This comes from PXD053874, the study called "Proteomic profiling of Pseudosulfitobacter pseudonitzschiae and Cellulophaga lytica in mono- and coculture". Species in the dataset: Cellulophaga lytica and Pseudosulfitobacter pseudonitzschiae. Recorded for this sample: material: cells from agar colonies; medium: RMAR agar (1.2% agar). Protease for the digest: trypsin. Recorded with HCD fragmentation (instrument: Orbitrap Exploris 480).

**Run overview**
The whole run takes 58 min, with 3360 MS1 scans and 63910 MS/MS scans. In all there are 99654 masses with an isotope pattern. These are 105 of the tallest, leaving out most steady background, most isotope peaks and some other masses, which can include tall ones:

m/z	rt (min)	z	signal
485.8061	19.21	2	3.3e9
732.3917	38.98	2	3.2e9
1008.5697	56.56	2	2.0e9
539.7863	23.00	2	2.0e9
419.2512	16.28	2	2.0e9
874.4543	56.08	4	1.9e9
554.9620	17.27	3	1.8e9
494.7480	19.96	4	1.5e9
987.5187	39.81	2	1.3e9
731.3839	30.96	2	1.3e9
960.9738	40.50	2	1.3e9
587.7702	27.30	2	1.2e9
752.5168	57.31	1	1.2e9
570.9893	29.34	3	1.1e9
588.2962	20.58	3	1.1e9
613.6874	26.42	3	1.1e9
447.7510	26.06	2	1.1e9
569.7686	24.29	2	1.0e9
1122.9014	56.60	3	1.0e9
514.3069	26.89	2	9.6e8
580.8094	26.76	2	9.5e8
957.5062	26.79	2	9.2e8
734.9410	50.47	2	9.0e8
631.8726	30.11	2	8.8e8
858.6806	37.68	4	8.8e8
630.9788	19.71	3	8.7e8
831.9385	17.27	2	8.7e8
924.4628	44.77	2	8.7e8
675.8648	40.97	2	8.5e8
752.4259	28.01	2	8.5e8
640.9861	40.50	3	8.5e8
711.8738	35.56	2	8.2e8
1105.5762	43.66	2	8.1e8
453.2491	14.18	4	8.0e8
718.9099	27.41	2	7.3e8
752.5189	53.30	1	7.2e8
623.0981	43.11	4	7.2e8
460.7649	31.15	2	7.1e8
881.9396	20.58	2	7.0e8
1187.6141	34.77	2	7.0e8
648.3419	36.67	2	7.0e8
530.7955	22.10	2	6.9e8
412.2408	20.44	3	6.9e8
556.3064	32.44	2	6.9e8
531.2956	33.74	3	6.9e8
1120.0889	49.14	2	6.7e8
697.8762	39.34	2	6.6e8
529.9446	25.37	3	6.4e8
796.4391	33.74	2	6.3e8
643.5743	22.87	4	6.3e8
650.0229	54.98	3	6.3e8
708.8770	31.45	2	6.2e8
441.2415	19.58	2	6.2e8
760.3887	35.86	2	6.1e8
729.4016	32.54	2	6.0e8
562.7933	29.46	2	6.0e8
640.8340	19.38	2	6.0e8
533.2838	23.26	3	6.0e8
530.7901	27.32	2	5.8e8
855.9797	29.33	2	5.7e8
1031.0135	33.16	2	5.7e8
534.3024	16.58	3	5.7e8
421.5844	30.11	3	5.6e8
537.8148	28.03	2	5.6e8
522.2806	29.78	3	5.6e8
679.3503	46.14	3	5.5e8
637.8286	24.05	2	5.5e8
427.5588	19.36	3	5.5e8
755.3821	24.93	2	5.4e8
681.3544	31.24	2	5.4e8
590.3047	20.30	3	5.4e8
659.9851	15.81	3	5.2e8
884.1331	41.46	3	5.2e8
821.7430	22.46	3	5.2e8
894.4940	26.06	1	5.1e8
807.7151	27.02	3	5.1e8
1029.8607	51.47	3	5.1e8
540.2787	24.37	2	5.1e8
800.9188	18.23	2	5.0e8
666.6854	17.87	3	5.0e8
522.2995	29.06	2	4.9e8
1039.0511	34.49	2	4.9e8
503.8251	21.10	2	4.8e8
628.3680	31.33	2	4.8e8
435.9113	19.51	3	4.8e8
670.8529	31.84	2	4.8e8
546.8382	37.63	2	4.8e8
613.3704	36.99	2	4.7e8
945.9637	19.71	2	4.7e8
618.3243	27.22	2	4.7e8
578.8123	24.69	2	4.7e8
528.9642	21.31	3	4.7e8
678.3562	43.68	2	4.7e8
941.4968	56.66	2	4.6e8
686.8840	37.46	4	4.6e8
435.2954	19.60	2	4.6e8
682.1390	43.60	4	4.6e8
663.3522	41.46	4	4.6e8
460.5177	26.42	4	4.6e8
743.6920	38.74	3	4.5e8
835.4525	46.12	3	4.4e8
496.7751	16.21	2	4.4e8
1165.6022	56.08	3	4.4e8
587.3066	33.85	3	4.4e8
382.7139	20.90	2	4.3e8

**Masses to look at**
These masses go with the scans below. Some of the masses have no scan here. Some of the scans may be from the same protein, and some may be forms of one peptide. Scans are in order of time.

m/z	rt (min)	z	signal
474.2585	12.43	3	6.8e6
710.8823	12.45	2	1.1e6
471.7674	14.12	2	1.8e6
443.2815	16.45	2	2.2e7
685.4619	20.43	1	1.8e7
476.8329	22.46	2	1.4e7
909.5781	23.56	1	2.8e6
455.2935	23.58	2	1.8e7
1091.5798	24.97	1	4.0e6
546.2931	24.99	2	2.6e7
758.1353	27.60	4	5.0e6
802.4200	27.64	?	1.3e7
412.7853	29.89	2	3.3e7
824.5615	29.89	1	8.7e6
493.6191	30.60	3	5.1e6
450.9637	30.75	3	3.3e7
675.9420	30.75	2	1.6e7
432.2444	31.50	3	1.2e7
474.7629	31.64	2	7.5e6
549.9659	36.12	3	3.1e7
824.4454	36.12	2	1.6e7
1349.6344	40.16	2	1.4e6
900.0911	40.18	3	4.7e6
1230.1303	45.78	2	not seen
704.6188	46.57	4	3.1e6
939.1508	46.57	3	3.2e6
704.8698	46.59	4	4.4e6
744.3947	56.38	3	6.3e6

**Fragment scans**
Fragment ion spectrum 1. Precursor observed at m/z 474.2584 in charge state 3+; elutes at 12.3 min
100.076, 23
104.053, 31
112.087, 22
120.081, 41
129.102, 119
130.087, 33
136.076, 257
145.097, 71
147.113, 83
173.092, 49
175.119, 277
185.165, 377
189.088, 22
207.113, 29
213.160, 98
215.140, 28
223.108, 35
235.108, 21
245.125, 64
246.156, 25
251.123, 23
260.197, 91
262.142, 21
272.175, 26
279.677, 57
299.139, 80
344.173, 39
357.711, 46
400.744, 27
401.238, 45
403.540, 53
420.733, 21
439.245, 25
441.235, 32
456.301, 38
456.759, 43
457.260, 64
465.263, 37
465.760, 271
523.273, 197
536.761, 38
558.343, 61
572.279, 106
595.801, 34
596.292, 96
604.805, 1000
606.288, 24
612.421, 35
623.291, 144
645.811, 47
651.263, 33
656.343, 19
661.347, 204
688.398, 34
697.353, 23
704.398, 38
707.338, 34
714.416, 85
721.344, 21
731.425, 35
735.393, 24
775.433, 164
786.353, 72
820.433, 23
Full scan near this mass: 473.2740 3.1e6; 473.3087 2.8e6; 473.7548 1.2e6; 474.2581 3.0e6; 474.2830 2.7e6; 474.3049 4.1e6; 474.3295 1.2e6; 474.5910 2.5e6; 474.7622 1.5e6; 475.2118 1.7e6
Likeliest peptide: VIYDEKDAVGRR (confidence 0.99)
Protein: Glycine--tRNA ligase (glyQS, F0RFH7)
Identified fragments: 604.805 -> y10(2+) | 185.165 -> a2 | 175.119 -> y1 | 465.760 -> y8(2+) | 136.076 -> immonium Y | 661.347 -> y11(2+) | 523.273 -> y9(2+) | 213.160 -> b2 | 596.292 -> y10-17(2+) | 558.343 -> y5 | 279.677 -> y5(2+) | 403.540 -> y10(3+) | 401.238 -> y7(2+) | 456.759 -> y8-18(2+) | 595.801 -> y10-18(2+) | 441.235 -> y11(3+) | 112.087 -> immonium R-17 | 656.343 -> y6-17

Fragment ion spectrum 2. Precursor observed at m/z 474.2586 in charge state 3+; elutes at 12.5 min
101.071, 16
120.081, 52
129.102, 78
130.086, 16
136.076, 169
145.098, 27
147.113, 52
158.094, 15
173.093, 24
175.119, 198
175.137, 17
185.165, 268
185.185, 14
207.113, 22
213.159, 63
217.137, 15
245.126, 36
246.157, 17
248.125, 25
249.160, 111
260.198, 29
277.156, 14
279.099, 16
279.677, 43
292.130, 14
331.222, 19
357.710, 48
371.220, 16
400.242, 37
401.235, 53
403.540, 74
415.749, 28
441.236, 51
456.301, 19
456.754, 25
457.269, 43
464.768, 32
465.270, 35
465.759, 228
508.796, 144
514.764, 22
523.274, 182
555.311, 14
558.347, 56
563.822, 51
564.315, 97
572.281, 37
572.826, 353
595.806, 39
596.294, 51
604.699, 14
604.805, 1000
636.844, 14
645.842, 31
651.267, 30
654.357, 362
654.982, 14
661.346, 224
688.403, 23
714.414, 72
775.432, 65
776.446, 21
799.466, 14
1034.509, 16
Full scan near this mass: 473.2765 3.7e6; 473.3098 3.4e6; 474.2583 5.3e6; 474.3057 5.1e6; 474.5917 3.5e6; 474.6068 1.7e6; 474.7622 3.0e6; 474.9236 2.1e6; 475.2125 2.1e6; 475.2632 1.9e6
Same precursor as scan 1 and at about the same time. Recurring here: scan 1's y5(2+), y7(2+), y8(2+), y9(2+), y10(2+), y10(3+), y11(2+) and y11(3+).
Likeliest peptide: VIYDEKDAVGRR (confidence 0.99)
Protein: Glycine--tRNA ligase (glyQS, F0RFH7)
Identified fragments: 604.805 -> y10(2+) | 185.165 -> a2 | 465.759 -> y8(2+) | 661.346 -> y11(2+) | 175.119 -> y1 | 523.274 -> y9(2+) | 136.076 -> immonium Y | 249.160 -> IY-28 internal | 403.540 -> y10(3+) | 213.159 -> b2 | 558.347 -> y5 | 401.235 -> y7(2+) | 441.236 -> y11(3+) | 596.294 -> y10-17(2+) | 279.677 -> y5(2+) | 456.754 -> y8-18(2+) | 514.764 -> y9-17(2+) | 331.222 -> y2 | 279.099 -> YD internal | 158.094 -> y1-17 | 277.156 -> IY internal

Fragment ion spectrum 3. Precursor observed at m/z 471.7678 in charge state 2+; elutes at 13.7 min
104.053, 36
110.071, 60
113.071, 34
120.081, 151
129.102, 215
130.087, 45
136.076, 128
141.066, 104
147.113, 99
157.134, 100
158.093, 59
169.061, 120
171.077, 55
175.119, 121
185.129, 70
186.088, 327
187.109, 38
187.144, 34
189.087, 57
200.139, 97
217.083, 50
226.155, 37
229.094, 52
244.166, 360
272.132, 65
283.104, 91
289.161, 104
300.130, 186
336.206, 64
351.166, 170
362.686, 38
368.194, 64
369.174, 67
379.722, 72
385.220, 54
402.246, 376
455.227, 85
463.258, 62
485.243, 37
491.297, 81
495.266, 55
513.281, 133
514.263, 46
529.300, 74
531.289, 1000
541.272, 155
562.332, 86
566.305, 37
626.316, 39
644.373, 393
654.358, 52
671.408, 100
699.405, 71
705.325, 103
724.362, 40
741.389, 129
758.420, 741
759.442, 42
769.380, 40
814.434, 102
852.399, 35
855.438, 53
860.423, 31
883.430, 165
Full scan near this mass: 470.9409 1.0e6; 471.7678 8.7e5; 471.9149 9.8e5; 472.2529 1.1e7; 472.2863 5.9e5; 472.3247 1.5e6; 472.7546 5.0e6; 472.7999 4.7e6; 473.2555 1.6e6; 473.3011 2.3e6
Likeliest peptide: KDGLPDVAK (confidence 0.90)
Protein: Glycine--tRNA ligase (glyQS, F0RFH7)
Identified fragments: 129.102 -> y1-18 | 814.434 -> y8 | 147.113 -> y1 | 200.139 -> y2-18 | 529.300 -> y5 | 699.405 -> y7 | 463.258 -> p-17(2+) | 130.087 -> y1-17 | 626.316 -> b6
Probable co-eluting peptide: ANNIELNR, charge 2, m/z 472.25; its peaks: 175.119 -> y1 | 186.088 -> b2 | 289.161 -> y2 | 300.130 -> b3 | 402.246 -> y3 | 531.289 -> y4 | 644.373 -> y5 | 758.420 -> y6

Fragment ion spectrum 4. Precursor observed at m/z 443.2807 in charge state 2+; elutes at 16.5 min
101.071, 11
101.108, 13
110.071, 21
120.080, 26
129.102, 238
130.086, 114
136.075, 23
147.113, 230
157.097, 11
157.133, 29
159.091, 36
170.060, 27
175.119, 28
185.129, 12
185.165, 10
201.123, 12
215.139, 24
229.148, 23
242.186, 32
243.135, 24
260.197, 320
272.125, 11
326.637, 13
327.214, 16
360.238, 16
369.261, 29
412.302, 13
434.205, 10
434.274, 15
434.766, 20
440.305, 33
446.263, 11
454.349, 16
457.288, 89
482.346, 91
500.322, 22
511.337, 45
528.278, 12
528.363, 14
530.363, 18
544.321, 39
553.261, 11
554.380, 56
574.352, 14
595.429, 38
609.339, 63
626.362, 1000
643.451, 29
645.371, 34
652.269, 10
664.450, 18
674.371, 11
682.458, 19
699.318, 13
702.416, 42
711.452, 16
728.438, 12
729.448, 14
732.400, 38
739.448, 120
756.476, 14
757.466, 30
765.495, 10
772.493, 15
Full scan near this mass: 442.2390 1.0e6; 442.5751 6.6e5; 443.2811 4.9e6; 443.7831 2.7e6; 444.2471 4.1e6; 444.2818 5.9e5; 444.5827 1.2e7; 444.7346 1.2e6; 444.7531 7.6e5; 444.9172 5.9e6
Likeliest peptide: RVAIADLK (confidence 0.99)
Protein: Glycine--tRNA ligase (glyQS, F0RFH7)
Identified fragments: 626.362 -> b6 | 260.197 -> y2 | 129.102 -> y1-18 | 147.113 -> y1 | 739.448 -> b7 | 130.086 -> y1-17 | 609.339 -> b6-17 | 511.337 -> b5 | 440.305 -> b4 | 242.186 -> y2-18 | 157.133 -> AI-28 internal | 434.766 -> p-17(2+) | 711.452 -> a7 | 327.214 -> b3 | 434.274 -> p-18(2+) | 729.448 -> y7 | 412.302 -> a4 | 101.108 -> immonium K | 185.129 -> AI internal | 446.263 -> y4

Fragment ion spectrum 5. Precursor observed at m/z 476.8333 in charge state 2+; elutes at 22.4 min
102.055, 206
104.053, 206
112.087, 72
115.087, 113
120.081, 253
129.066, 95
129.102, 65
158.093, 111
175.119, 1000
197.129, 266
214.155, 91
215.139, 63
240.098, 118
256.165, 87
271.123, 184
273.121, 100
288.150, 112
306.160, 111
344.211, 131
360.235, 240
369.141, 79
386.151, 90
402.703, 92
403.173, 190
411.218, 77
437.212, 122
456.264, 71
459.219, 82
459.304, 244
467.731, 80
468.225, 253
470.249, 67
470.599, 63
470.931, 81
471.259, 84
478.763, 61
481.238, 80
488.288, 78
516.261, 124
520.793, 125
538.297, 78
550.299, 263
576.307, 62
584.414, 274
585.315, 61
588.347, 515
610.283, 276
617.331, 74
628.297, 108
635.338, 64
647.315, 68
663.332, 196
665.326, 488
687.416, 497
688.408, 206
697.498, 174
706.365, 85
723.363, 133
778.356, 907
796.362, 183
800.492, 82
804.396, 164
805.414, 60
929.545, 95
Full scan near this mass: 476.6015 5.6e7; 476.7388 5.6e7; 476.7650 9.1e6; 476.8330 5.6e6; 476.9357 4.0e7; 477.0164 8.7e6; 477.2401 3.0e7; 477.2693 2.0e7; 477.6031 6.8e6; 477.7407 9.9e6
Likeliest peptide: no confident match
A peptide near this m/z would explain some peaks: QIEQEIVEVGKR, charge 3, m/z 476.60; its peaks: 175.119 -> y1 | 360.235 -> y3 | 459.304 -> y4 | 588.347 -> y5 | 628.297 -> b5 | 687.416 -> y6 | 929.545 -> y8

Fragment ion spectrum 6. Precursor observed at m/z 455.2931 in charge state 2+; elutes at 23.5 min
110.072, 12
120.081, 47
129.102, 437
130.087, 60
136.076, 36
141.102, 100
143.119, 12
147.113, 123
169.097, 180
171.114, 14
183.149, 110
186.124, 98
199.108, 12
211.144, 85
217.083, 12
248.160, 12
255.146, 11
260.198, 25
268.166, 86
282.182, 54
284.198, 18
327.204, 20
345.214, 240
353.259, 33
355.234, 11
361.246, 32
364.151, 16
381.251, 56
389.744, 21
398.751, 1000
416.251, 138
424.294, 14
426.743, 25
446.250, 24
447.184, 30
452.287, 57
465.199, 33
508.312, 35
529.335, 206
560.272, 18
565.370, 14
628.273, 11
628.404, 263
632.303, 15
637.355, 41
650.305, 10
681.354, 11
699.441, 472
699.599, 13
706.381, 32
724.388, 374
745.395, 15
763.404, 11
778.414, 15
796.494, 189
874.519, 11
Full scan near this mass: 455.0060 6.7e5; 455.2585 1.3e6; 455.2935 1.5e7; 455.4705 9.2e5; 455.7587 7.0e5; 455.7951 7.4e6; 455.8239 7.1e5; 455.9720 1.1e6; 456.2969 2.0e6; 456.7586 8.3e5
Likeliest peptide: LPAVLAPTK (confidence 0.99)
Protein: Glycine--tRNA ligase (glyQS, F0RFH7)
Identified fragments: 398.751 -> y8(2+) | 699.441 -> y7 | 129.102 -> y1-18 | 628.404 -> y6 | 345.214 -> y3 | 529.335 -> y5 | 796.494 -> y8 | 169.097 -> PA internal | 416.251 -> y4 | 147.113 -> y1 | 183.149 -> a2 | 141.102 -> PA-28 internal | 268.166 -> PAV internal | 211.144 -> b2 | 130.087 -> y1-17 | 452.287 -> PAVLA internal | 381.251 -> b4 | 282.182 -> b3 | 389.744 -> y8-18(2+) | 327.204 -> y3-18 | 284.198 -> AVL internal | 171.114 -> AV internal | 565.370 -> b6 | 199.108 -> PT internal | 248.160 -> y2 | 143.119 -> AV-28 internal | 355.234 -> AVLA internal

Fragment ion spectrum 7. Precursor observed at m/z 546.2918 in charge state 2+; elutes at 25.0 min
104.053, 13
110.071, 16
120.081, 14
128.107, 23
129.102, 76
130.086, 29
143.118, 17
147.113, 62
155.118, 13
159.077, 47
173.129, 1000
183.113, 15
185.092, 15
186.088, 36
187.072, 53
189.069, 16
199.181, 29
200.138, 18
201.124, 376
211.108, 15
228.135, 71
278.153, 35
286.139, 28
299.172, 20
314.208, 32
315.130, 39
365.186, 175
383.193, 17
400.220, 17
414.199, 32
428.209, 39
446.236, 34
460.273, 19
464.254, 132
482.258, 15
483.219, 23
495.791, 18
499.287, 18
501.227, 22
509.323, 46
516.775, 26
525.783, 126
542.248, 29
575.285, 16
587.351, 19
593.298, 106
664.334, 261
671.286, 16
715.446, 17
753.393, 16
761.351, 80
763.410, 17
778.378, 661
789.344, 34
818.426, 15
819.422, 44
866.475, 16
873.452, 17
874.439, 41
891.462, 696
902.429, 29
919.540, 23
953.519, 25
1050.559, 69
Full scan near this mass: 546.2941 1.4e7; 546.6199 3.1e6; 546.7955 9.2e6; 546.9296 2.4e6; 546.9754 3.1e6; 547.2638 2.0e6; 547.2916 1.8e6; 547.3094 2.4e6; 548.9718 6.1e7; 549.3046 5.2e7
Likeliest peptide: SIINAEVSMK (confidence 0.99)
Protein: Glycine--tRNA ligase (glyQS, F0RFH7)
Identified fragments: 173.129 -> a2 | 891.462 -> y8 | 778.378 -> y7 | 201.124 -> b2 | 664.334 -> y6 | 365.186 -> y3 | 464.254 -> y4 | 593.298 -> y5 | 761.351 -> y7-17 | 129.102 -> y1-18 | 228.135 -> IN internal | 147.113 -> y1 | 874.439 -> y8-17 | 315.130 -> NAE internal | 186.088 -> NA internal | 278.153 -> y2 | 446.236 -> y8(2+) | 414.199 -> NAEV internal | 314.208 -> b3 | 130.086 -> y1-17 | 299.172 -> INA internal | 499.287 -> b5 | 200.138 -> IN-28 internal | 873.452 -> y8-18 | 575.285 -> y5-18 | 183.113 -> b2-18 | 482.258 -> b5-17 | 104.053 -> immonium M

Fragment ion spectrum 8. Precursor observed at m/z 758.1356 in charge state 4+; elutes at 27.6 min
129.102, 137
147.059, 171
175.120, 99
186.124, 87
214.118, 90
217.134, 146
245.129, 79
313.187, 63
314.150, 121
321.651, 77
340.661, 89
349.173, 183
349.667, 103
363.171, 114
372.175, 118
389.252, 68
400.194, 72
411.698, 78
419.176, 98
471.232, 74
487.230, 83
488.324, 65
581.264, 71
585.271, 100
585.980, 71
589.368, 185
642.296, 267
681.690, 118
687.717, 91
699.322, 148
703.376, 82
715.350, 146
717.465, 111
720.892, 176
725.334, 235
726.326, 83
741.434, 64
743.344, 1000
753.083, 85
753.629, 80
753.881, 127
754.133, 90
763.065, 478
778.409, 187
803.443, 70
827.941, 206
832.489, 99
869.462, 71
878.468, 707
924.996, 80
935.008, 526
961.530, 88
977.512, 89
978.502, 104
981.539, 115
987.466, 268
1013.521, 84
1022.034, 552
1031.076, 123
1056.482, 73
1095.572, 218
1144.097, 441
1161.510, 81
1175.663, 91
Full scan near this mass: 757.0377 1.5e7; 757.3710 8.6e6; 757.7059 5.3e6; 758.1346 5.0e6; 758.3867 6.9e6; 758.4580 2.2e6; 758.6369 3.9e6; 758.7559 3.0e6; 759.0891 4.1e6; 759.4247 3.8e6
Likeliest peptide: RQDANGTPFC[+71.0371]ITVDHQTLEDKTVTIR (confidence 0.90)
Protein: Glycine--tRNA ligase (glyQS, F0RFH7)
Identified fragments: 743.344 -> b7 | 878.468 -> y15(2+) | 1022.034 -> y17(2+) | 935.008 -> y16(2+) | 763.065 -> y19(3+) | 1144.097 -> y19(2+) | 987.466 -> b9 | 642.296 -> b6 | 725.334 -> b7-18 | 1095.572 -> y18(2+) | 827.941 -> y14(2+) | 778.409 -> y13(2+) | 589.368 -> y5 | 720.892 -> y12(2+) | 715.350 -> a7 | 217.134 -> PF-28 internal | 753.881 -> p-17(4+) | 681.690 -> y17(3+) | 372.175 -> b7(2+) | 363.171 -> b7-18(2+) | 717.465 -> y6 | 585.271 -> b5 | 175.120 -> y1 | 832.489 -> y7 | 419.176 -> PFC[+71.0371] internal | 1175.663 -> y10 | 754.133 -> p-17(4+)+i | 961.530 -> y8 | 186.124 -> y3-18(2+) | 1013.521 -> y17-17(2+) | 726.326 -> b7-17 | 1161.510 -> b10 | 753.629 -> p-18(4+) | 245.129 -> PF internal | 411.698 -> b8-18(2+) | 321.651 -> b6(2+) | 471.232 -> b4 | 400.194 -> b3 | 585.980 -> y15(3+) | 869.462 -> y15-18(2+) | 581.264 -> b10(2+) | 389.252 -> y3 | 488.324 -> y4

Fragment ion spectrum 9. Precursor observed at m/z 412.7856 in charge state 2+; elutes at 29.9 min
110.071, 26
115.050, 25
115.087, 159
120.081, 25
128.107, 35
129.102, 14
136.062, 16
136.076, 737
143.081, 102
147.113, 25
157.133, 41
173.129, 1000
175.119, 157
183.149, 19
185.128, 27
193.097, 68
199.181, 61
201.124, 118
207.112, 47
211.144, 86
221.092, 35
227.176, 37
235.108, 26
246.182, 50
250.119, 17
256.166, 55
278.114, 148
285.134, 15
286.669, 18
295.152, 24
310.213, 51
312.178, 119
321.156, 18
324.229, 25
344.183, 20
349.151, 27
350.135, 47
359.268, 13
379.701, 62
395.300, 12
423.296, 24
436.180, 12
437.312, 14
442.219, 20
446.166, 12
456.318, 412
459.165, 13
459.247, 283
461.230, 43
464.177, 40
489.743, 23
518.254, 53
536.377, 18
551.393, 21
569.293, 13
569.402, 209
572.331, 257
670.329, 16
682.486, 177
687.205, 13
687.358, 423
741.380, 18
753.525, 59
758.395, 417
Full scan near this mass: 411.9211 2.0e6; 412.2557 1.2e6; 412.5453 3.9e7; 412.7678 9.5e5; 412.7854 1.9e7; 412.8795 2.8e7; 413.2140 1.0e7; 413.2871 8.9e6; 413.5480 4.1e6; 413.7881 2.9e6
Likeliest peptide: AAILPLVK (confidence 0.99)
Protein: Glycine--tRNA ligase (glyQS, F0RFH7)
Identified fragments: 456.318 -> y4 | 569.402 -> y5 | 682.486 -> y6 | 115.087 -> a2 | 143.081 -> b2 | 753.525 -> y7 | 256.166 -> b3 | 310.213 -> PLV internal | 246.182 -> y2 | 147.113 -> y1 | 324.229 -> ILP internal | 423.296 -> LPLV internal | 437.312 -> ILPL internal | 129.102 -> y1-18 | 359.268 -> y3

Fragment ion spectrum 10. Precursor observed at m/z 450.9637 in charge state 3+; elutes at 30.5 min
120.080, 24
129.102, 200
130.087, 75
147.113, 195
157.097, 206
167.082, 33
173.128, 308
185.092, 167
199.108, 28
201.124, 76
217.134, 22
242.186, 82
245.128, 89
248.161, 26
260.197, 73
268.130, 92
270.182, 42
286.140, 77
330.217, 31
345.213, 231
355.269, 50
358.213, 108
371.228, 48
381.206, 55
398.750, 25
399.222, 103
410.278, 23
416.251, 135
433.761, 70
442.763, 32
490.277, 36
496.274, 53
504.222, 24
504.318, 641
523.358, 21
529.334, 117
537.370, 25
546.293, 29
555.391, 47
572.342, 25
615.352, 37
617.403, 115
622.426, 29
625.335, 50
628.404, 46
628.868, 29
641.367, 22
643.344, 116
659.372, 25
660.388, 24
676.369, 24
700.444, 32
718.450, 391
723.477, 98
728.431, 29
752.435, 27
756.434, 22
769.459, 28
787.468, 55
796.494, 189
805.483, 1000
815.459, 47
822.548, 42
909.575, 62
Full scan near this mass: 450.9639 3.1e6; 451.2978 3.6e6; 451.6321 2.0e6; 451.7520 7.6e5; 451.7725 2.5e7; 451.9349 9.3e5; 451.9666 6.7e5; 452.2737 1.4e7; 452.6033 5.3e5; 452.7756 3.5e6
Relative to scan 6, this peptide measures about 441.30 Da heavier. Shared peaks include that scan's y1, y2, y3, y4, y5, y6, y8 and y8(2+). Moved by the same mass: that scan's b3 to 723.477 (b7 here), b4 to 822.548 (b8 here).
Likeliest peptide: TVLKLPAVLAPTK (confidence 0.99)
Protein: Glycine--tRNA ligase (glyQS, F0RFH7)
Identified fragments: 173.128 -> a2 | 345.213 -> y3 | 129.102 -> y1-18 | 147.113 -> y1 | 796.494 -> y8 | 416.251 -> y4 | 529.334 -> y5 | 399.222 -> y4-17 | 723.477 -> b7 | 201.124 -> b2 | 130.087 -> y1-17 | 909.575 -> y9 | 355.269 -> LKL internal | 555.391 -> b5 | 628.404 -> y6 | 822.548 -> b8 | 248.161 -> y2 | 398.750 -> y8(2+) | 410.278 -> KLPA internal

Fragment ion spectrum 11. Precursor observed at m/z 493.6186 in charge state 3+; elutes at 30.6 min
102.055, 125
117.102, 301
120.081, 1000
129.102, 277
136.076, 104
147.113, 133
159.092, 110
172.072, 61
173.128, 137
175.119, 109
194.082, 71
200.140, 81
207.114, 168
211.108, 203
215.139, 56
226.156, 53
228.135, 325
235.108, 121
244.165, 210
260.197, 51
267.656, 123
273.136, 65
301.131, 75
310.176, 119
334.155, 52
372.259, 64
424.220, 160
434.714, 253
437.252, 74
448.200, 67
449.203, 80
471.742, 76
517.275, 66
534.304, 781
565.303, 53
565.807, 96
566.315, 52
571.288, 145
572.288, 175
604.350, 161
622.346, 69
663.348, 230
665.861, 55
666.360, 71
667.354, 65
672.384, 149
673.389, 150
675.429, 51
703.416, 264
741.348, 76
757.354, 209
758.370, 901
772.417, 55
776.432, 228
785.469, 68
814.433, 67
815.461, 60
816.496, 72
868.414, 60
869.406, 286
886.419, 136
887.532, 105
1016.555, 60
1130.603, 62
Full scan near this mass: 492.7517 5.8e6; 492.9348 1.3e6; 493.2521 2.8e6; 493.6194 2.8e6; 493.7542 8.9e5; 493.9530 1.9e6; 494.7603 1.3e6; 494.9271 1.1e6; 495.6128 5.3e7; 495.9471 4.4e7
Likeliest peptide: AKGVTFVIEPYVR (confidence 0.99)
Protein: Glyoxalase/bleomycin resistance protein/dioxygenase (Celly_2196, F0RF42)
Identified fragments: 120.081 -> b3-18(2+) | 534.304 -> y4 | 703.416 -> b7 | 663.348 -> y5 | 776.432 -> y6 | 604.350 -> b6 | 102.055 -> immonium E | 267.656 -> y4(2+) | 175.119 -> y1 | 136.076 -> immonium Y | 200.140 -> b2 | 437.252 -> y3 | 816.496 -> b8 | 517.275 -> y4-17

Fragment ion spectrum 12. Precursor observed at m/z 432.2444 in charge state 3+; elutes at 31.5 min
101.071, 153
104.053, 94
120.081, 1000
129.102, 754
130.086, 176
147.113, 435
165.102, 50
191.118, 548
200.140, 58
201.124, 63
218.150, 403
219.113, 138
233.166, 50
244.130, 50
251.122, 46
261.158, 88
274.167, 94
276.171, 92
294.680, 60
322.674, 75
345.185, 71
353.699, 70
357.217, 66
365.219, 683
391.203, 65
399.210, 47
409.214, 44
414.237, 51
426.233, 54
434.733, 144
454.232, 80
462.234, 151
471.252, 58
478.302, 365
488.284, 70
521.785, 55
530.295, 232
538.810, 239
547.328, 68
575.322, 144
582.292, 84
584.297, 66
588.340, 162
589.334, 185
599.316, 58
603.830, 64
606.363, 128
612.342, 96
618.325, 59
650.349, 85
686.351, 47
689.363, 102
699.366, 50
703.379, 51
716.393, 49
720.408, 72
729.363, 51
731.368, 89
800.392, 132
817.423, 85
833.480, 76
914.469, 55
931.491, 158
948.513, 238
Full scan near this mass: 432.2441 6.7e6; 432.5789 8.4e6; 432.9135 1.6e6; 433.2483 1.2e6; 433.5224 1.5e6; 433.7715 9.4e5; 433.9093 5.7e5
Likeliest peptide: AFKDLNQLFAK (confidence 0.99)
Protein: Glyoxalase/bleomycin resistance protein/dioxygenase (Celly_2196, F0RF42)
Identified fragments: 120.081 -> immonium F | 129.102 -> y1-18 | 365.219 -> y3 | 191.118 -> a2 | 147.113 -> y1 | 218.150 -> y2 | 478.302 -> y4 | 538.810 -> y9(2+) | 948.513 -> y8 | 530.295 -> y9-17(2+) | 589.334 -> y5-17 | 130.086 -> y1-17 | 931.491 -> y8-17 | 101.071 -> immonium Q | 462.234 -> b4 | 575.322 -> b5 | 219.113 -> b2 | 800.392 -> b7-17 | 606.363 -> y5 | 689.363 -> b6 | 612.342 -> y10(2+) | 276.171 -> FK internal | 261.158 -> LF internal | 817.423 -> b7 | 833.480 -> y7 | 720.408 -> y6 | 345.185 -> b6(2+) | 547.328 -> a5 | 357.217 -> KDL internal | 603.830 -> y10-17(2+) | 201.124 -> y2-17 | 200.140 -> y2-18 | 703.379 -> y6-17 | 244.130 -> KD internal | 233.166 -> LF-28 internal | 165.102 -> b3-18(2+) | 409.214 -> b7(2+)

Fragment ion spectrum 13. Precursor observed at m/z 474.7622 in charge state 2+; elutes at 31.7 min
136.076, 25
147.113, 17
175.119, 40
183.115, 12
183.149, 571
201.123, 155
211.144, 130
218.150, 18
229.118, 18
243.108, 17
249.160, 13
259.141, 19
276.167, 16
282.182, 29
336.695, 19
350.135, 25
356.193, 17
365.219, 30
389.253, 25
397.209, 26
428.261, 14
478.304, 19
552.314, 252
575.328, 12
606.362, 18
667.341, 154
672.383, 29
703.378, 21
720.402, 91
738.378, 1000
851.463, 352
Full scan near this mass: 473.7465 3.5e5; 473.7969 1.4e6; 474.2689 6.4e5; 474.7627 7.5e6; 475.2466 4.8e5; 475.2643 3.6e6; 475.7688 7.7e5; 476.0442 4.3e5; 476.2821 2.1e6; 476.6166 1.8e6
Compared with scan 12, the neutral mass is about 346.20 Da lighter. Shared peaks include that scan's y1, y2, y3, y4, y5 and y6. Moved by the same mass: scan 12's b5 to 229.118 (b2 here).
Likeliest peptide: DLNQLFAK (confidence 0.90)
Protein: Glyoxalase/bleomycin resistance protein/dioxygenase (Celly_2196, F0RF42)
Identified fragments: 201.123 -> a2 | 720.402 -> y6 | 365.219 -> y3 | 703.378 -> y6-17 | 478.304 -> y4 | 218.150 -> y2 | 229.118 -> b2 | 606.362 -> y5 | 147.113 -> y1

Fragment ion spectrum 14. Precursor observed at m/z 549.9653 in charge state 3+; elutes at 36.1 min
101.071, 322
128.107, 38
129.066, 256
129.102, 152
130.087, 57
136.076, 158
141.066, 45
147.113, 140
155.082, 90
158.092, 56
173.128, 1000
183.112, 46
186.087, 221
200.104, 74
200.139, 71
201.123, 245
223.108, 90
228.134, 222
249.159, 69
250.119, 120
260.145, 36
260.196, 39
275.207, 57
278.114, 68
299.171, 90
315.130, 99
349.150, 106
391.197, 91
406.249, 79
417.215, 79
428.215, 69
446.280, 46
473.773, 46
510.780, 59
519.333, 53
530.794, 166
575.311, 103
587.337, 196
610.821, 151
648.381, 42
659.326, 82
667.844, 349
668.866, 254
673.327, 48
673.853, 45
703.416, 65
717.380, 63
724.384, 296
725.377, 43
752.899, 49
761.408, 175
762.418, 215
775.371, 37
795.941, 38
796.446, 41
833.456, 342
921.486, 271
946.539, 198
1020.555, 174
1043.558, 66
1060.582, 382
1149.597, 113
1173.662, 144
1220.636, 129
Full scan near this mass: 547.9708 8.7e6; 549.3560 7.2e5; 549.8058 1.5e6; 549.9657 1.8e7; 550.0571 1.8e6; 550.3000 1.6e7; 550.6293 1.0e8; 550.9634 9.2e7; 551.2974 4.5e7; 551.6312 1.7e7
Relative to scan 7, the neutral mass is about 556.31 Da heavier. The peaks in common include scan 7's b2 and y1. Moved by the same mass, divided by the ion's charge: scan 7's y3 to 921.486 (y7 here), y4 to 1020.555 (y8 here), y5 to 1149.597 (y9 here), y6 to 1220.636 (y10 here), y8(2+) to 724.384 (y12(2+) here).
Likeliest peptide: SIINAEVSMKEWLK (confidence 0.99)
Protein: Glycine--tRNA ligase (glyQS, F0RFH7)
Identified fragments: 173.128 -> a2 | 667.844 -> y11(2+) | 724.384 -> y12(2+) | 921.486 -> y7 | 201.123 -> b2 | 1020.555 -> y8 | 129.102 -> y1-18 | 610.821 -> y10(2+) | 147.113 -> y1 | 1220.636 -> y10 | 1149.597 -> y9 | 315.130 -> NAE internal | 299.171 -> INA internal | 659.326 -> y11-17(2+) | 428.215 -> INAE internal | 703.416 -> y5 | 510.780 -> y8(2+) | 130.087 -> y1-17 | 446.280 -> y3 | 183.112 -> b2-18 | 260.196 -> y2
Probable co-eluting peptide: GAANYLNLANEIMKK, charge 3, m/z 550.63; its peaks: 129.066 -> b2 | 200.104 -> b3 | 275.207 -> y2 | 406.249 -> y3 | 519.333 -> y4 | 762.418 -> y6 | 833.456 -> y7 | 946.539 -> y8 | 1060.582 -> y9 | 1173.662 -> y10

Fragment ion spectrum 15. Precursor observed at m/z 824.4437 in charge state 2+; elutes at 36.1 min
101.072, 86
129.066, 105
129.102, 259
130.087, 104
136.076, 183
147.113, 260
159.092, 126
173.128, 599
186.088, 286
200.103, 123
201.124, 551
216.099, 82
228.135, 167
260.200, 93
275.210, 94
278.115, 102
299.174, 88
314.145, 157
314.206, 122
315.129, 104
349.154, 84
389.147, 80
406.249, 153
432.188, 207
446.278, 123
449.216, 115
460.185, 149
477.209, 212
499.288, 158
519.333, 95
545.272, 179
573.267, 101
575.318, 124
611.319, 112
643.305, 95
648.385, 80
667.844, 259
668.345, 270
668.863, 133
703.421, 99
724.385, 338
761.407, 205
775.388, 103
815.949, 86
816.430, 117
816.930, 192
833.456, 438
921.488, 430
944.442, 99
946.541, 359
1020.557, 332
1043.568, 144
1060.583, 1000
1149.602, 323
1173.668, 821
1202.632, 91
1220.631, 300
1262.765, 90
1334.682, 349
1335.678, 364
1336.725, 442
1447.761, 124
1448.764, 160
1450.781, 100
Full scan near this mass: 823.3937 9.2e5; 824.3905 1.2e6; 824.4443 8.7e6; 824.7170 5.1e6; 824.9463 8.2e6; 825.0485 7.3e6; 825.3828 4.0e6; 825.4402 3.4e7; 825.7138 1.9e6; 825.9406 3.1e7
The same neutral mass as scan 14, in a different charge state and at about the same time. Recurring here: that scan's y3, y5, y7, y8, y9, y10, y11(2+) and y12(2+).
Likeliest peptide: SIINAEVSMKEWLK (confidence 0.99)
Protein: Glycine--tRNA ligase (glyQS, F0RFH7)
Identified fragments: 173.128 -> a2 | 201.124 -> b2 | 921.488 -> y7 | 1335.678 -> y11+i | 1334.682 -> y11 | 724.385 -> y12(2+) | 1020.557 -> y8 | 1149.602 -> y9 | 1220.631 -> y10 | 668.345 -> y11(2+)+i | 147.113 -> y1 | 667.844 -> y11(2+) | 129.102 -> y1-18 | 1448.764 -> y12+i | 499.288 -> b5 | 159.092 -> immonium W | 1447.761 -> y12 | 575.318 -> y4 | 446.278 -> y3 | 314.206 -> b3 | 130.087 -> y1-17 | 315.129 -> NAE internal | 703.421 -> y5 | 260.200 -> y2 | 299.174 -> INA internal
Probable co-eluting peptide: GAANYLNLANEIMKK, charge 2, m/z 825.44; its peaks: 129.066 -> b2 | 200.103 -> b3 | 275.210 -> y2 | 314.145 -> b4 | 406.249 -> y3 | 477.209 -> b5 | 519.333 -> y4 | 833.456 -> y7 | 946.541 -> y8 | 1060.583 -> y9 | 1173.668 -> y10 | 1336.725 -> y11 | 1450.781 -> y12

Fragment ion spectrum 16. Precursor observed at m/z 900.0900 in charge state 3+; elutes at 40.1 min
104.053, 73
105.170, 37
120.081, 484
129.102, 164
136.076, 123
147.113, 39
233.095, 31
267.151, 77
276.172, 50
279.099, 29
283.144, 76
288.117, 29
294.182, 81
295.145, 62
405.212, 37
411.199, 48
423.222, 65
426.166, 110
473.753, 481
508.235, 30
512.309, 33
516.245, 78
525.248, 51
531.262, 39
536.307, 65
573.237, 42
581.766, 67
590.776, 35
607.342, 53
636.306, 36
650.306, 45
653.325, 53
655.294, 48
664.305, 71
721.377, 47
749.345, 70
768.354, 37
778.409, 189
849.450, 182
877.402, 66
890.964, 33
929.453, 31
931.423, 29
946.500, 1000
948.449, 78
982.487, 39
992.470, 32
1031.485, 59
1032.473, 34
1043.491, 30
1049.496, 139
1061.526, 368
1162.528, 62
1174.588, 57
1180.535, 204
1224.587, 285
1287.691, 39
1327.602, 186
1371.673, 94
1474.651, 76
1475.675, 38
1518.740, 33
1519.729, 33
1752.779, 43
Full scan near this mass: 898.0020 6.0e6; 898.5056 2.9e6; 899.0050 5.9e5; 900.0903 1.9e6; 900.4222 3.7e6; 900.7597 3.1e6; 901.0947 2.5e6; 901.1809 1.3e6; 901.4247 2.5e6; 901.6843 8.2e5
Likeliest peptide: FKGETGEQATMFFYDPAGNALEFK (confidence 0.99)
Protein: Glyoxalase/bleomycin resistance protein/dioxygenase (Celly_2196, F0RF42)
Identified fragments: 946.500 -> y9 | 120.081 -> immonium F | 473.753 -> y9(2+) | 1061.526 -> y10 | 1224.587 -> y11 | 1180.535 -> b11 | 778.409 -> y7 | 1327.602 -> b12 | 849.450 -> y8 | 129.102 -> y1-18 | 1049.496 -> b10 | 136.076 -> immonium Y | 426.166 -> FYD internal | 1371.673 -> y12 | 294.182 -> y2 | 516.245 -> b10-18(2+) | 948.449 -> b9 | 267.151 -> FF-28 internal | 1474.651 -> b13 | 104.053 -> immonium M | 664.305 -> b12(2+) | 749.345 -> b7 | 581.766 -> b11-18(2+) | 877.402 -> b8 | 536.307 -> y4 | 423.222 -> y3 | 295.145 -> FF internal | 1162.528 -> b11-18 | 1031.485 -> b10-18 | 607.342 -> y5 | 525.248 -> b10(2+) | 276.172 -> b2 | 411.199 -> PAGNA internal | 655.294 -> b12-18(2+) | 721.377 -> y6 | 1752.779 -> b15 | 573.237 -> FFYD internal | 147.113 -> y1 | 531.262 -> y10(2+) | 405.212 -> y3-18 | 590.776 -> b11(2+) | 1032.473 -> b10-17 | 1518.740 -> y13 | 233.095 -> TM internal | 288.117 -> GET internal | 279.099 -> YD internal | 931.423 -> b9-17

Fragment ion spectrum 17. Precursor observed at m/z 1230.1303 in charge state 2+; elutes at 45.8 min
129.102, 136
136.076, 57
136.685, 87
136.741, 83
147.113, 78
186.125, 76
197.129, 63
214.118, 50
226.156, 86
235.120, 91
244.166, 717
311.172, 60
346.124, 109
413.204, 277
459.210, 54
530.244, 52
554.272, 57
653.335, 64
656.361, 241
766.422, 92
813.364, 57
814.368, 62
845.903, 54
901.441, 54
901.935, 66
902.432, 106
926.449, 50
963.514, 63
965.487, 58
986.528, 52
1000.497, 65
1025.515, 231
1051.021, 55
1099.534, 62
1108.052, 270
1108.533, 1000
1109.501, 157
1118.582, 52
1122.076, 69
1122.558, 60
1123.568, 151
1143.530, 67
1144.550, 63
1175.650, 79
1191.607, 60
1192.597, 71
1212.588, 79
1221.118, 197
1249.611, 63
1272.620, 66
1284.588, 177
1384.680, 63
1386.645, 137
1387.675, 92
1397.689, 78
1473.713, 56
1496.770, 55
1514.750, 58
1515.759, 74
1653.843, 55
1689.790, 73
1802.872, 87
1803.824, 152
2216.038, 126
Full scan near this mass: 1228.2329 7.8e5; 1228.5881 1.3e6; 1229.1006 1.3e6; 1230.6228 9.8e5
Likeliest peptide: NVPVPHYGVVLPWETFENFSK (confidence 0.90)
Protein: Glyoxalase/bleomycin resistance protein/dioxygenase (Celly_2196, F0RF42)
Identified fragments: 1025.515 -> y17(2+) | 1221.118 -> p-18(2+) | 1284.588 -> y10 | 1123.568 -> y19(2+) | 129.102 -> y1-18 | 1175.650 -> b11 | 1397.689 -> y11 | 147.113 -> y1 | 186.125 -> a2 | 963.514 -> b9 | 311.172 -> b3 | 136.076 -> immonium Y | 1496.770 -> y12 | 214.118 -> b2
Probable co-eluting peptide: TDELAAETIKHMMSELPSLDPK, charge 2, m/z 1228.61; its peaks: 244.166 -> y2 | 346.124 -> b3 | 459.210 -> b4 | 530.244 -> b5 | 656.361 -> y6

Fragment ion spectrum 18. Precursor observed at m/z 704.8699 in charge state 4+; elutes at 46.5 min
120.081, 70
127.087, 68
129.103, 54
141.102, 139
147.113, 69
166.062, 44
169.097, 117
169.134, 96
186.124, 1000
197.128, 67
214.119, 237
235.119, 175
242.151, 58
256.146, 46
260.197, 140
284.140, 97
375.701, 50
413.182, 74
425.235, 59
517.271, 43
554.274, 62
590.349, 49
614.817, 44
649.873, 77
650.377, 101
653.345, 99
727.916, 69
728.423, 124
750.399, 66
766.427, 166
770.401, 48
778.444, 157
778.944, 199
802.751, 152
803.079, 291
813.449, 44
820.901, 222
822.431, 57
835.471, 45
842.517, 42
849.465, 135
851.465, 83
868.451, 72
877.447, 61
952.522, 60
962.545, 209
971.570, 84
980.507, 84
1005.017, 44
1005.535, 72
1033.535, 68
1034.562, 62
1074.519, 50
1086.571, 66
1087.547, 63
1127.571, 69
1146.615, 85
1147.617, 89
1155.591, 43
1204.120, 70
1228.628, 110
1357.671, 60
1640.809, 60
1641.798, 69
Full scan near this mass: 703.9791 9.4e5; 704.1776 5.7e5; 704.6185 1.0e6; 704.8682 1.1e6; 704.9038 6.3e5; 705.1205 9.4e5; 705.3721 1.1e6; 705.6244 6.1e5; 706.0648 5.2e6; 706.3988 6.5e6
Likeliest peptide: NVPVPHYGVVLPWETFENFSKDLK picked at isotope +1 (confidence 0.99)
Protein: Glyoxalase/bleomycin resistance protein/dioxygenase (Celly_2196, F0RF42)
Identified fragments: 186.124 -> a2 | 803.079 -> y20(3+)+i | 214.119 -> b2 | 820.901 -> y13(2+) | 235.119 -> PH internal | 802.751 -> y20(3+) | 260.197 -> y2 | 1228.628 -> y10 | 653.345 -> PHYGVV internal | 284.140 -> PW internal | 169.134 -> VP-28 internal | 980.507 -> y8 | 851.465 -> y7 | 413.182 -> PWE internal | 868.451 -> y14-18(2+) | 120.081 -> immonium F | 1641.798 -> y13+i | 147.113 -> y1 | 1127.571 -> y9 | 197.128 -> VP internal | 1086.571 -> y18(2+) | 554.274 -> PHYGV internal | 877.447 -> y14(2+) | 1357.671 -> y11 | 1640.809 -> y13 | 129.103 -> y1-18 | 590.349 -> y5 | 770.401 -> y19(3+) | 256.146 -> PW-28 internal | 1005.017 -> y17(2+) | 614.817 -> y10(2+)

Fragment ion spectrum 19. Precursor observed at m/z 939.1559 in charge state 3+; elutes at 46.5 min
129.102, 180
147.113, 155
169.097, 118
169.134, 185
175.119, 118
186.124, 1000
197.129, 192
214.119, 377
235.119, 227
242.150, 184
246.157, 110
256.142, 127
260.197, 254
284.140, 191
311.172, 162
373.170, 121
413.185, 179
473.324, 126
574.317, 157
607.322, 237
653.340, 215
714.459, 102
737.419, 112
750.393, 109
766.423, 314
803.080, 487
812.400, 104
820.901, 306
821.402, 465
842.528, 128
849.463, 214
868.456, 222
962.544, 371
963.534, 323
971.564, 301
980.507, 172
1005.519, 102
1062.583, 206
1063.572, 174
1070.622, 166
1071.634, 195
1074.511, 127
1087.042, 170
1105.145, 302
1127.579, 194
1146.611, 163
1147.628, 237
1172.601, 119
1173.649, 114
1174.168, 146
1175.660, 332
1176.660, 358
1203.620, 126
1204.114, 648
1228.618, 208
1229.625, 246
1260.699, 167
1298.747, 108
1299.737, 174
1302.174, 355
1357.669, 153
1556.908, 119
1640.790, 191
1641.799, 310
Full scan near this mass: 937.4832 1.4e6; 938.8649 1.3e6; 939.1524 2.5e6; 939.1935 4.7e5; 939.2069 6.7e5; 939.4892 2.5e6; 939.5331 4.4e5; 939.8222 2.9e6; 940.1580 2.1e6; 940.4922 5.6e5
Against scan 17, this peptide measures about 356.20 Da heavier. Recurring here: scan 17's b2, b3, b11 and y1. Shifted by that mass, divided by the ion's charge: scan 17's y10 to 1640.790 (y13 here), y17(2+) to 1203.620 (y20(2+) here).
Likeliest peptide: NVPVPHYGVVLPWETFENFSKDLK (confidence 0.99)
Protein: Glyoxalase/bleomycin resistance protein/dioxygenase (Celly_2196, F0RF42)
Identified fragments: 186.124 -> a2 | 821.402 -> y13(2+)+i | 214.119 -> b2 | 1176.660 -> b11+i | 1175.660 -> b11 | 1641.799 -> y13+i | 820.901 -> y13(2+) | 260.197 -> y2 | 1229.625 -> y10+i | 653.340 -> PHYGVV internal | 1228.618 -> y10 | 1062.583 -> b10 | 1127.579 -> y9 | 1640.790 -> y13 | 129.102 -> y1-18 | 413.185 -> PWE internal | 980.507 -> y8 | 311.172 -> b3 | 147.113 -> y1 | 1357.669 -> y11 | 1203.620 -> y20(2+) | 737.419 -> y6 | 812.400 -> y13-17(2+)

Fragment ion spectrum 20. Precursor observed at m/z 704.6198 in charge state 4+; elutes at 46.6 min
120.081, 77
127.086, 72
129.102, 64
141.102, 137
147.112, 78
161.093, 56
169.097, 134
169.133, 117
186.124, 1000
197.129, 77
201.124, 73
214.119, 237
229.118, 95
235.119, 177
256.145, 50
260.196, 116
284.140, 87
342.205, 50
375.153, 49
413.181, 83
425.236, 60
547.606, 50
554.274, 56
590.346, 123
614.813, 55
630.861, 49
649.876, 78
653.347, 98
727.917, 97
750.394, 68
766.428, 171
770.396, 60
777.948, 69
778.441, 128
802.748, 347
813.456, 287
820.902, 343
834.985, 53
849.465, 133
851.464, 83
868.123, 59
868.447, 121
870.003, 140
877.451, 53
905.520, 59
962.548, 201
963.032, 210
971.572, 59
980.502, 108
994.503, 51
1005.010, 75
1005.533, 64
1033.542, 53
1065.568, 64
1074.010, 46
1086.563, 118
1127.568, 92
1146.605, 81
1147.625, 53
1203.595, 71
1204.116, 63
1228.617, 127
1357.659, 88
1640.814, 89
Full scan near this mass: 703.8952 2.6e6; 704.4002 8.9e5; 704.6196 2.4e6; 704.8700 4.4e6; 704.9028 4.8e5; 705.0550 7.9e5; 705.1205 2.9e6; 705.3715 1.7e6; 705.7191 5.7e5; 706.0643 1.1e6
The same neutral mass as scan 19, at another charge and at about the same time. Shared peaks include scan 19's y2, y8, y9, y10, y11, y13, y13(2+) and y20(2+).
Likeliest peptide: NVPVPHYGVVLPWETFENFSKDLK (confidence 0.99)
Protein: Glyoxalase/bleomycin resistance protein/dioxygenase (Celly_2196, F0RF42)
Identified fragments: 186.124 -> a2 | 802.748 -> y20(3+) | 820.902 -> y13(2+) | 214.119 -> b2 | 235.119 -> PH internal | 1228.617 -> y10 | 590.346 -> y5 | 868.447 -> y14-18(2+) | 1086.563 -> y18(2+) | 169.133 -> VP-28 internal | 260.196 -> y2 | 980.502 -> y8 | 229.118 -> DL internal | 1127.568 -> y9 | 1640.814 -> y13 | 1357.659 -> y11 | 284.140 -> PW internal | 851.464 -> y7 | 413.181 -> PWE internal | 147.112 -> y1 | 197.129 -> VP internal | 120.081 -> immonium F | 1005.010 -> y17(2+) | 201.124 -> DL-28 internal | 1203.595 -> y20(2+) | 129.102 -> y1-18 | 770.396 -> y19(3+) | 868.123 -> y22(3+) | 554.274 -> PHYGV internal | 614.813 -> y10(2+) | 877.451 -> y14(2+) | 256.145 -> PW-28 internal | 547.606 -> y13(3+)

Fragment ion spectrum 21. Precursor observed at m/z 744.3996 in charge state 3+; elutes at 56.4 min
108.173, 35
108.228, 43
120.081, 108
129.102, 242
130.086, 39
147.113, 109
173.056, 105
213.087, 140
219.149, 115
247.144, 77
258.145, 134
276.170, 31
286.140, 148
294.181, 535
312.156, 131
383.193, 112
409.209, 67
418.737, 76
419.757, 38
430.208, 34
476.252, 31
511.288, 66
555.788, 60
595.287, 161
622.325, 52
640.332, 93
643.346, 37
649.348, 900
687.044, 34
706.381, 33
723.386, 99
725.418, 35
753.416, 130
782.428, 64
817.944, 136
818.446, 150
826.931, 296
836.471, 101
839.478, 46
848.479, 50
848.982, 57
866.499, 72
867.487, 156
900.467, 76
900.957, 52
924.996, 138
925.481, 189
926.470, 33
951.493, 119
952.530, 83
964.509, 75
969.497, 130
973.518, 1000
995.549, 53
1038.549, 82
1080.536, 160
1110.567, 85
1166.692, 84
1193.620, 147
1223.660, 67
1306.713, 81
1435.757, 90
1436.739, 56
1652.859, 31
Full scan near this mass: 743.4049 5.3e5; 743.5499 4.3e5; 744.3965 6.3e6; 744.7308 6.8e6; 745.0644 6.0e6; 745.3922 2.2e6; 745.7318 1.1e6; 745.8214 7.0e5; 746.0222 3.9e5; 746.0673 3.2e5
Likeliest peptide: DGLPDVAKEIIEDLKWDFK (confidence 0.90)
Protein: Glycine--tRNA ligase (glyQS, F0RFH7)
Identified fragments: 973.518 -> y16(2+) | 649.348 -> y16(3+) | 294.181 -> y2 | 129.102 -> y1-18 | 595.287 -> y4 | 1080.536 -> y8 | 818.446 -> y13(2+)+i | 286.140 -> b3 | 1193.620 -> y9 | 213.087 -> PD internal | 924.996 -> y15(2+) | 817.944 -> y13(2+) | 258.145 -> a3 | 312.156 -> PDV internal | 969.497 -> b17(2+) | 951.493 -> y7 | 383.193 -> b4 | 147.113 -> y1 | 120.081 -> immonium F | 173.056 -> b2 | 836.471 -> y6 | 723.386 -> y5 | 640.332 -> PDVAKE internal | 1435.757 -> y11 | 1038.549 -> b10 | 1306.713 -> y10 | 418.737 -> y6(2+) | 964.509 -> y16-18(2+) | 409.209 -> y3 | 511.288 -> PDVAK internal | 782.428 -> y12(2+) | 130.086 -> y1-17 | 430.208 -> KWD internal | 687.044 -> y17(3+) | 476.252 -> y7(2+) | 276.170 -> y2-18

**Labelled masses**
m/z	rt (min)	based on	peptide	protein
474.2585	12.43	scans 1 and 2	VIYDEKDAVGRR	glyQS
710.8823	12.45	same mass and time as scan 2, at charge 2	VIYDEKDAVGRR	glyQS
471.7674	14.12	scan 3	KDGLPDVAK	glyQS
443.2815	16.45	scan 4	RVAIADLK	glyQS
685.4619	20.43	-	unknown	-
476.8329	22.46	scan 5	unknown	-
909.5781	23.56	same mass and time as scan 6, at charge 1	LPAVLAPTK	glyQS
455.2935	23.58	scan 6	LPAVLAPTK	glyQS
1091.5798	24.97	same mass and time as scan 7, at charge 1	SIINAEVSMK	glyQS
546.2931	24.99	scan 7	SIINAEVSMK	glyQS
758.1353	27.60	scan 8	RQDANGTPFC[+71.0371]ITVDHQTLEDKTVTIR	glyQS
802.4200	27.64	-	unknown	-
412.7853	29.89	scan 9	AAILPLVK	glyQS
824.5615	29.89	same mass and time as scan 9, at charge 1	AAILPLVK	glyQS
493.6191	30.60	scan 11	AKGVTFVIEPYVR	Glyoxalase/bleomycin resistance protein/dioxygenase (F0RF42)
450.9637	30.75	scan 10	TVLKLPAVLAPTK	glyQS
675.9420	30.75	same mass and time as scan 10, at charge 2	TVLKLPAVLAPTK	glyQS
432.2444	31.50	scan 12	AFKDLNQLFAK	Glyoxalase/bleomycin resistance protein/dioxygenase (F0RF42)
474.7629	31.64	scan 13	DLNQLFAK	Glyoxalase/bleomycin resistance protein/dioxygenase (F0RF42)
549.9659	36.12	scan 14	SIINAEVSMKEWLK	glyQS
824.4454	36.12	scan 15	SIINAEVSMKEWLK	glyQS
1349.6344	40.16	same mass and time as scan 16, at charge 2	FKGETGEQATMFFYDPAGNALEFK	Glyoxalase/bleomycin resistance protein/dioxygenase (F0RF42)
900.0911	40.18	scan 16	FKGETGEQATMFFYDPAGNALEFK	Glyoxalase/bleomycin resistance protein/dioxygenase (F0RF42)
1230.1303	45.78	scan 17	NVPVPHYGVVLPWETFENFSK	Glyoxalase/bleomycin resistance protein/dioxygenase (F0RF42)
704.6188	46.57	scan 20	NVPVPHYGVVLPWETFENFSKDLK	Glyoxalase/bleomycin resistance protein/dioxygenase (F0RF42)
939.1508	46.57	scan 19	NVPVPHYGVVLPWETFENFSKDLK	Glyoxalase/bleomycin resistance protein/dioxygenase (F0RF42)
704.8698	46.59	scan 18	NVPVPHYGVVLPWETFENFSKDLK picked at isotope +1	Glyoxalase/bleomycin resistance protein/dioxygenase (F0RF42)
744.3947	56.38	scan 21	DGLPDVAKEIIEDLKWDFK	glyQS

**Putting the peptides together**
- Scans 1, 2, 3, 4, 6, 7, 8, 9, 10, 14, 15 and 21: 10 peptides of Glycine--tRNA ligase (glyQS, F0RFH7). These scans cover residues 401-453, 456-481 and 490-511 of its 513 residues.
- Scans 11, 12, 13, 16, 17, 18, 19 and 20: 6 peptides of Glyoxalase/bleomycin resistance protein/dioxygenase (Celly_2196, F0RF42). These scans cover residues 71-142 of its 142 residues.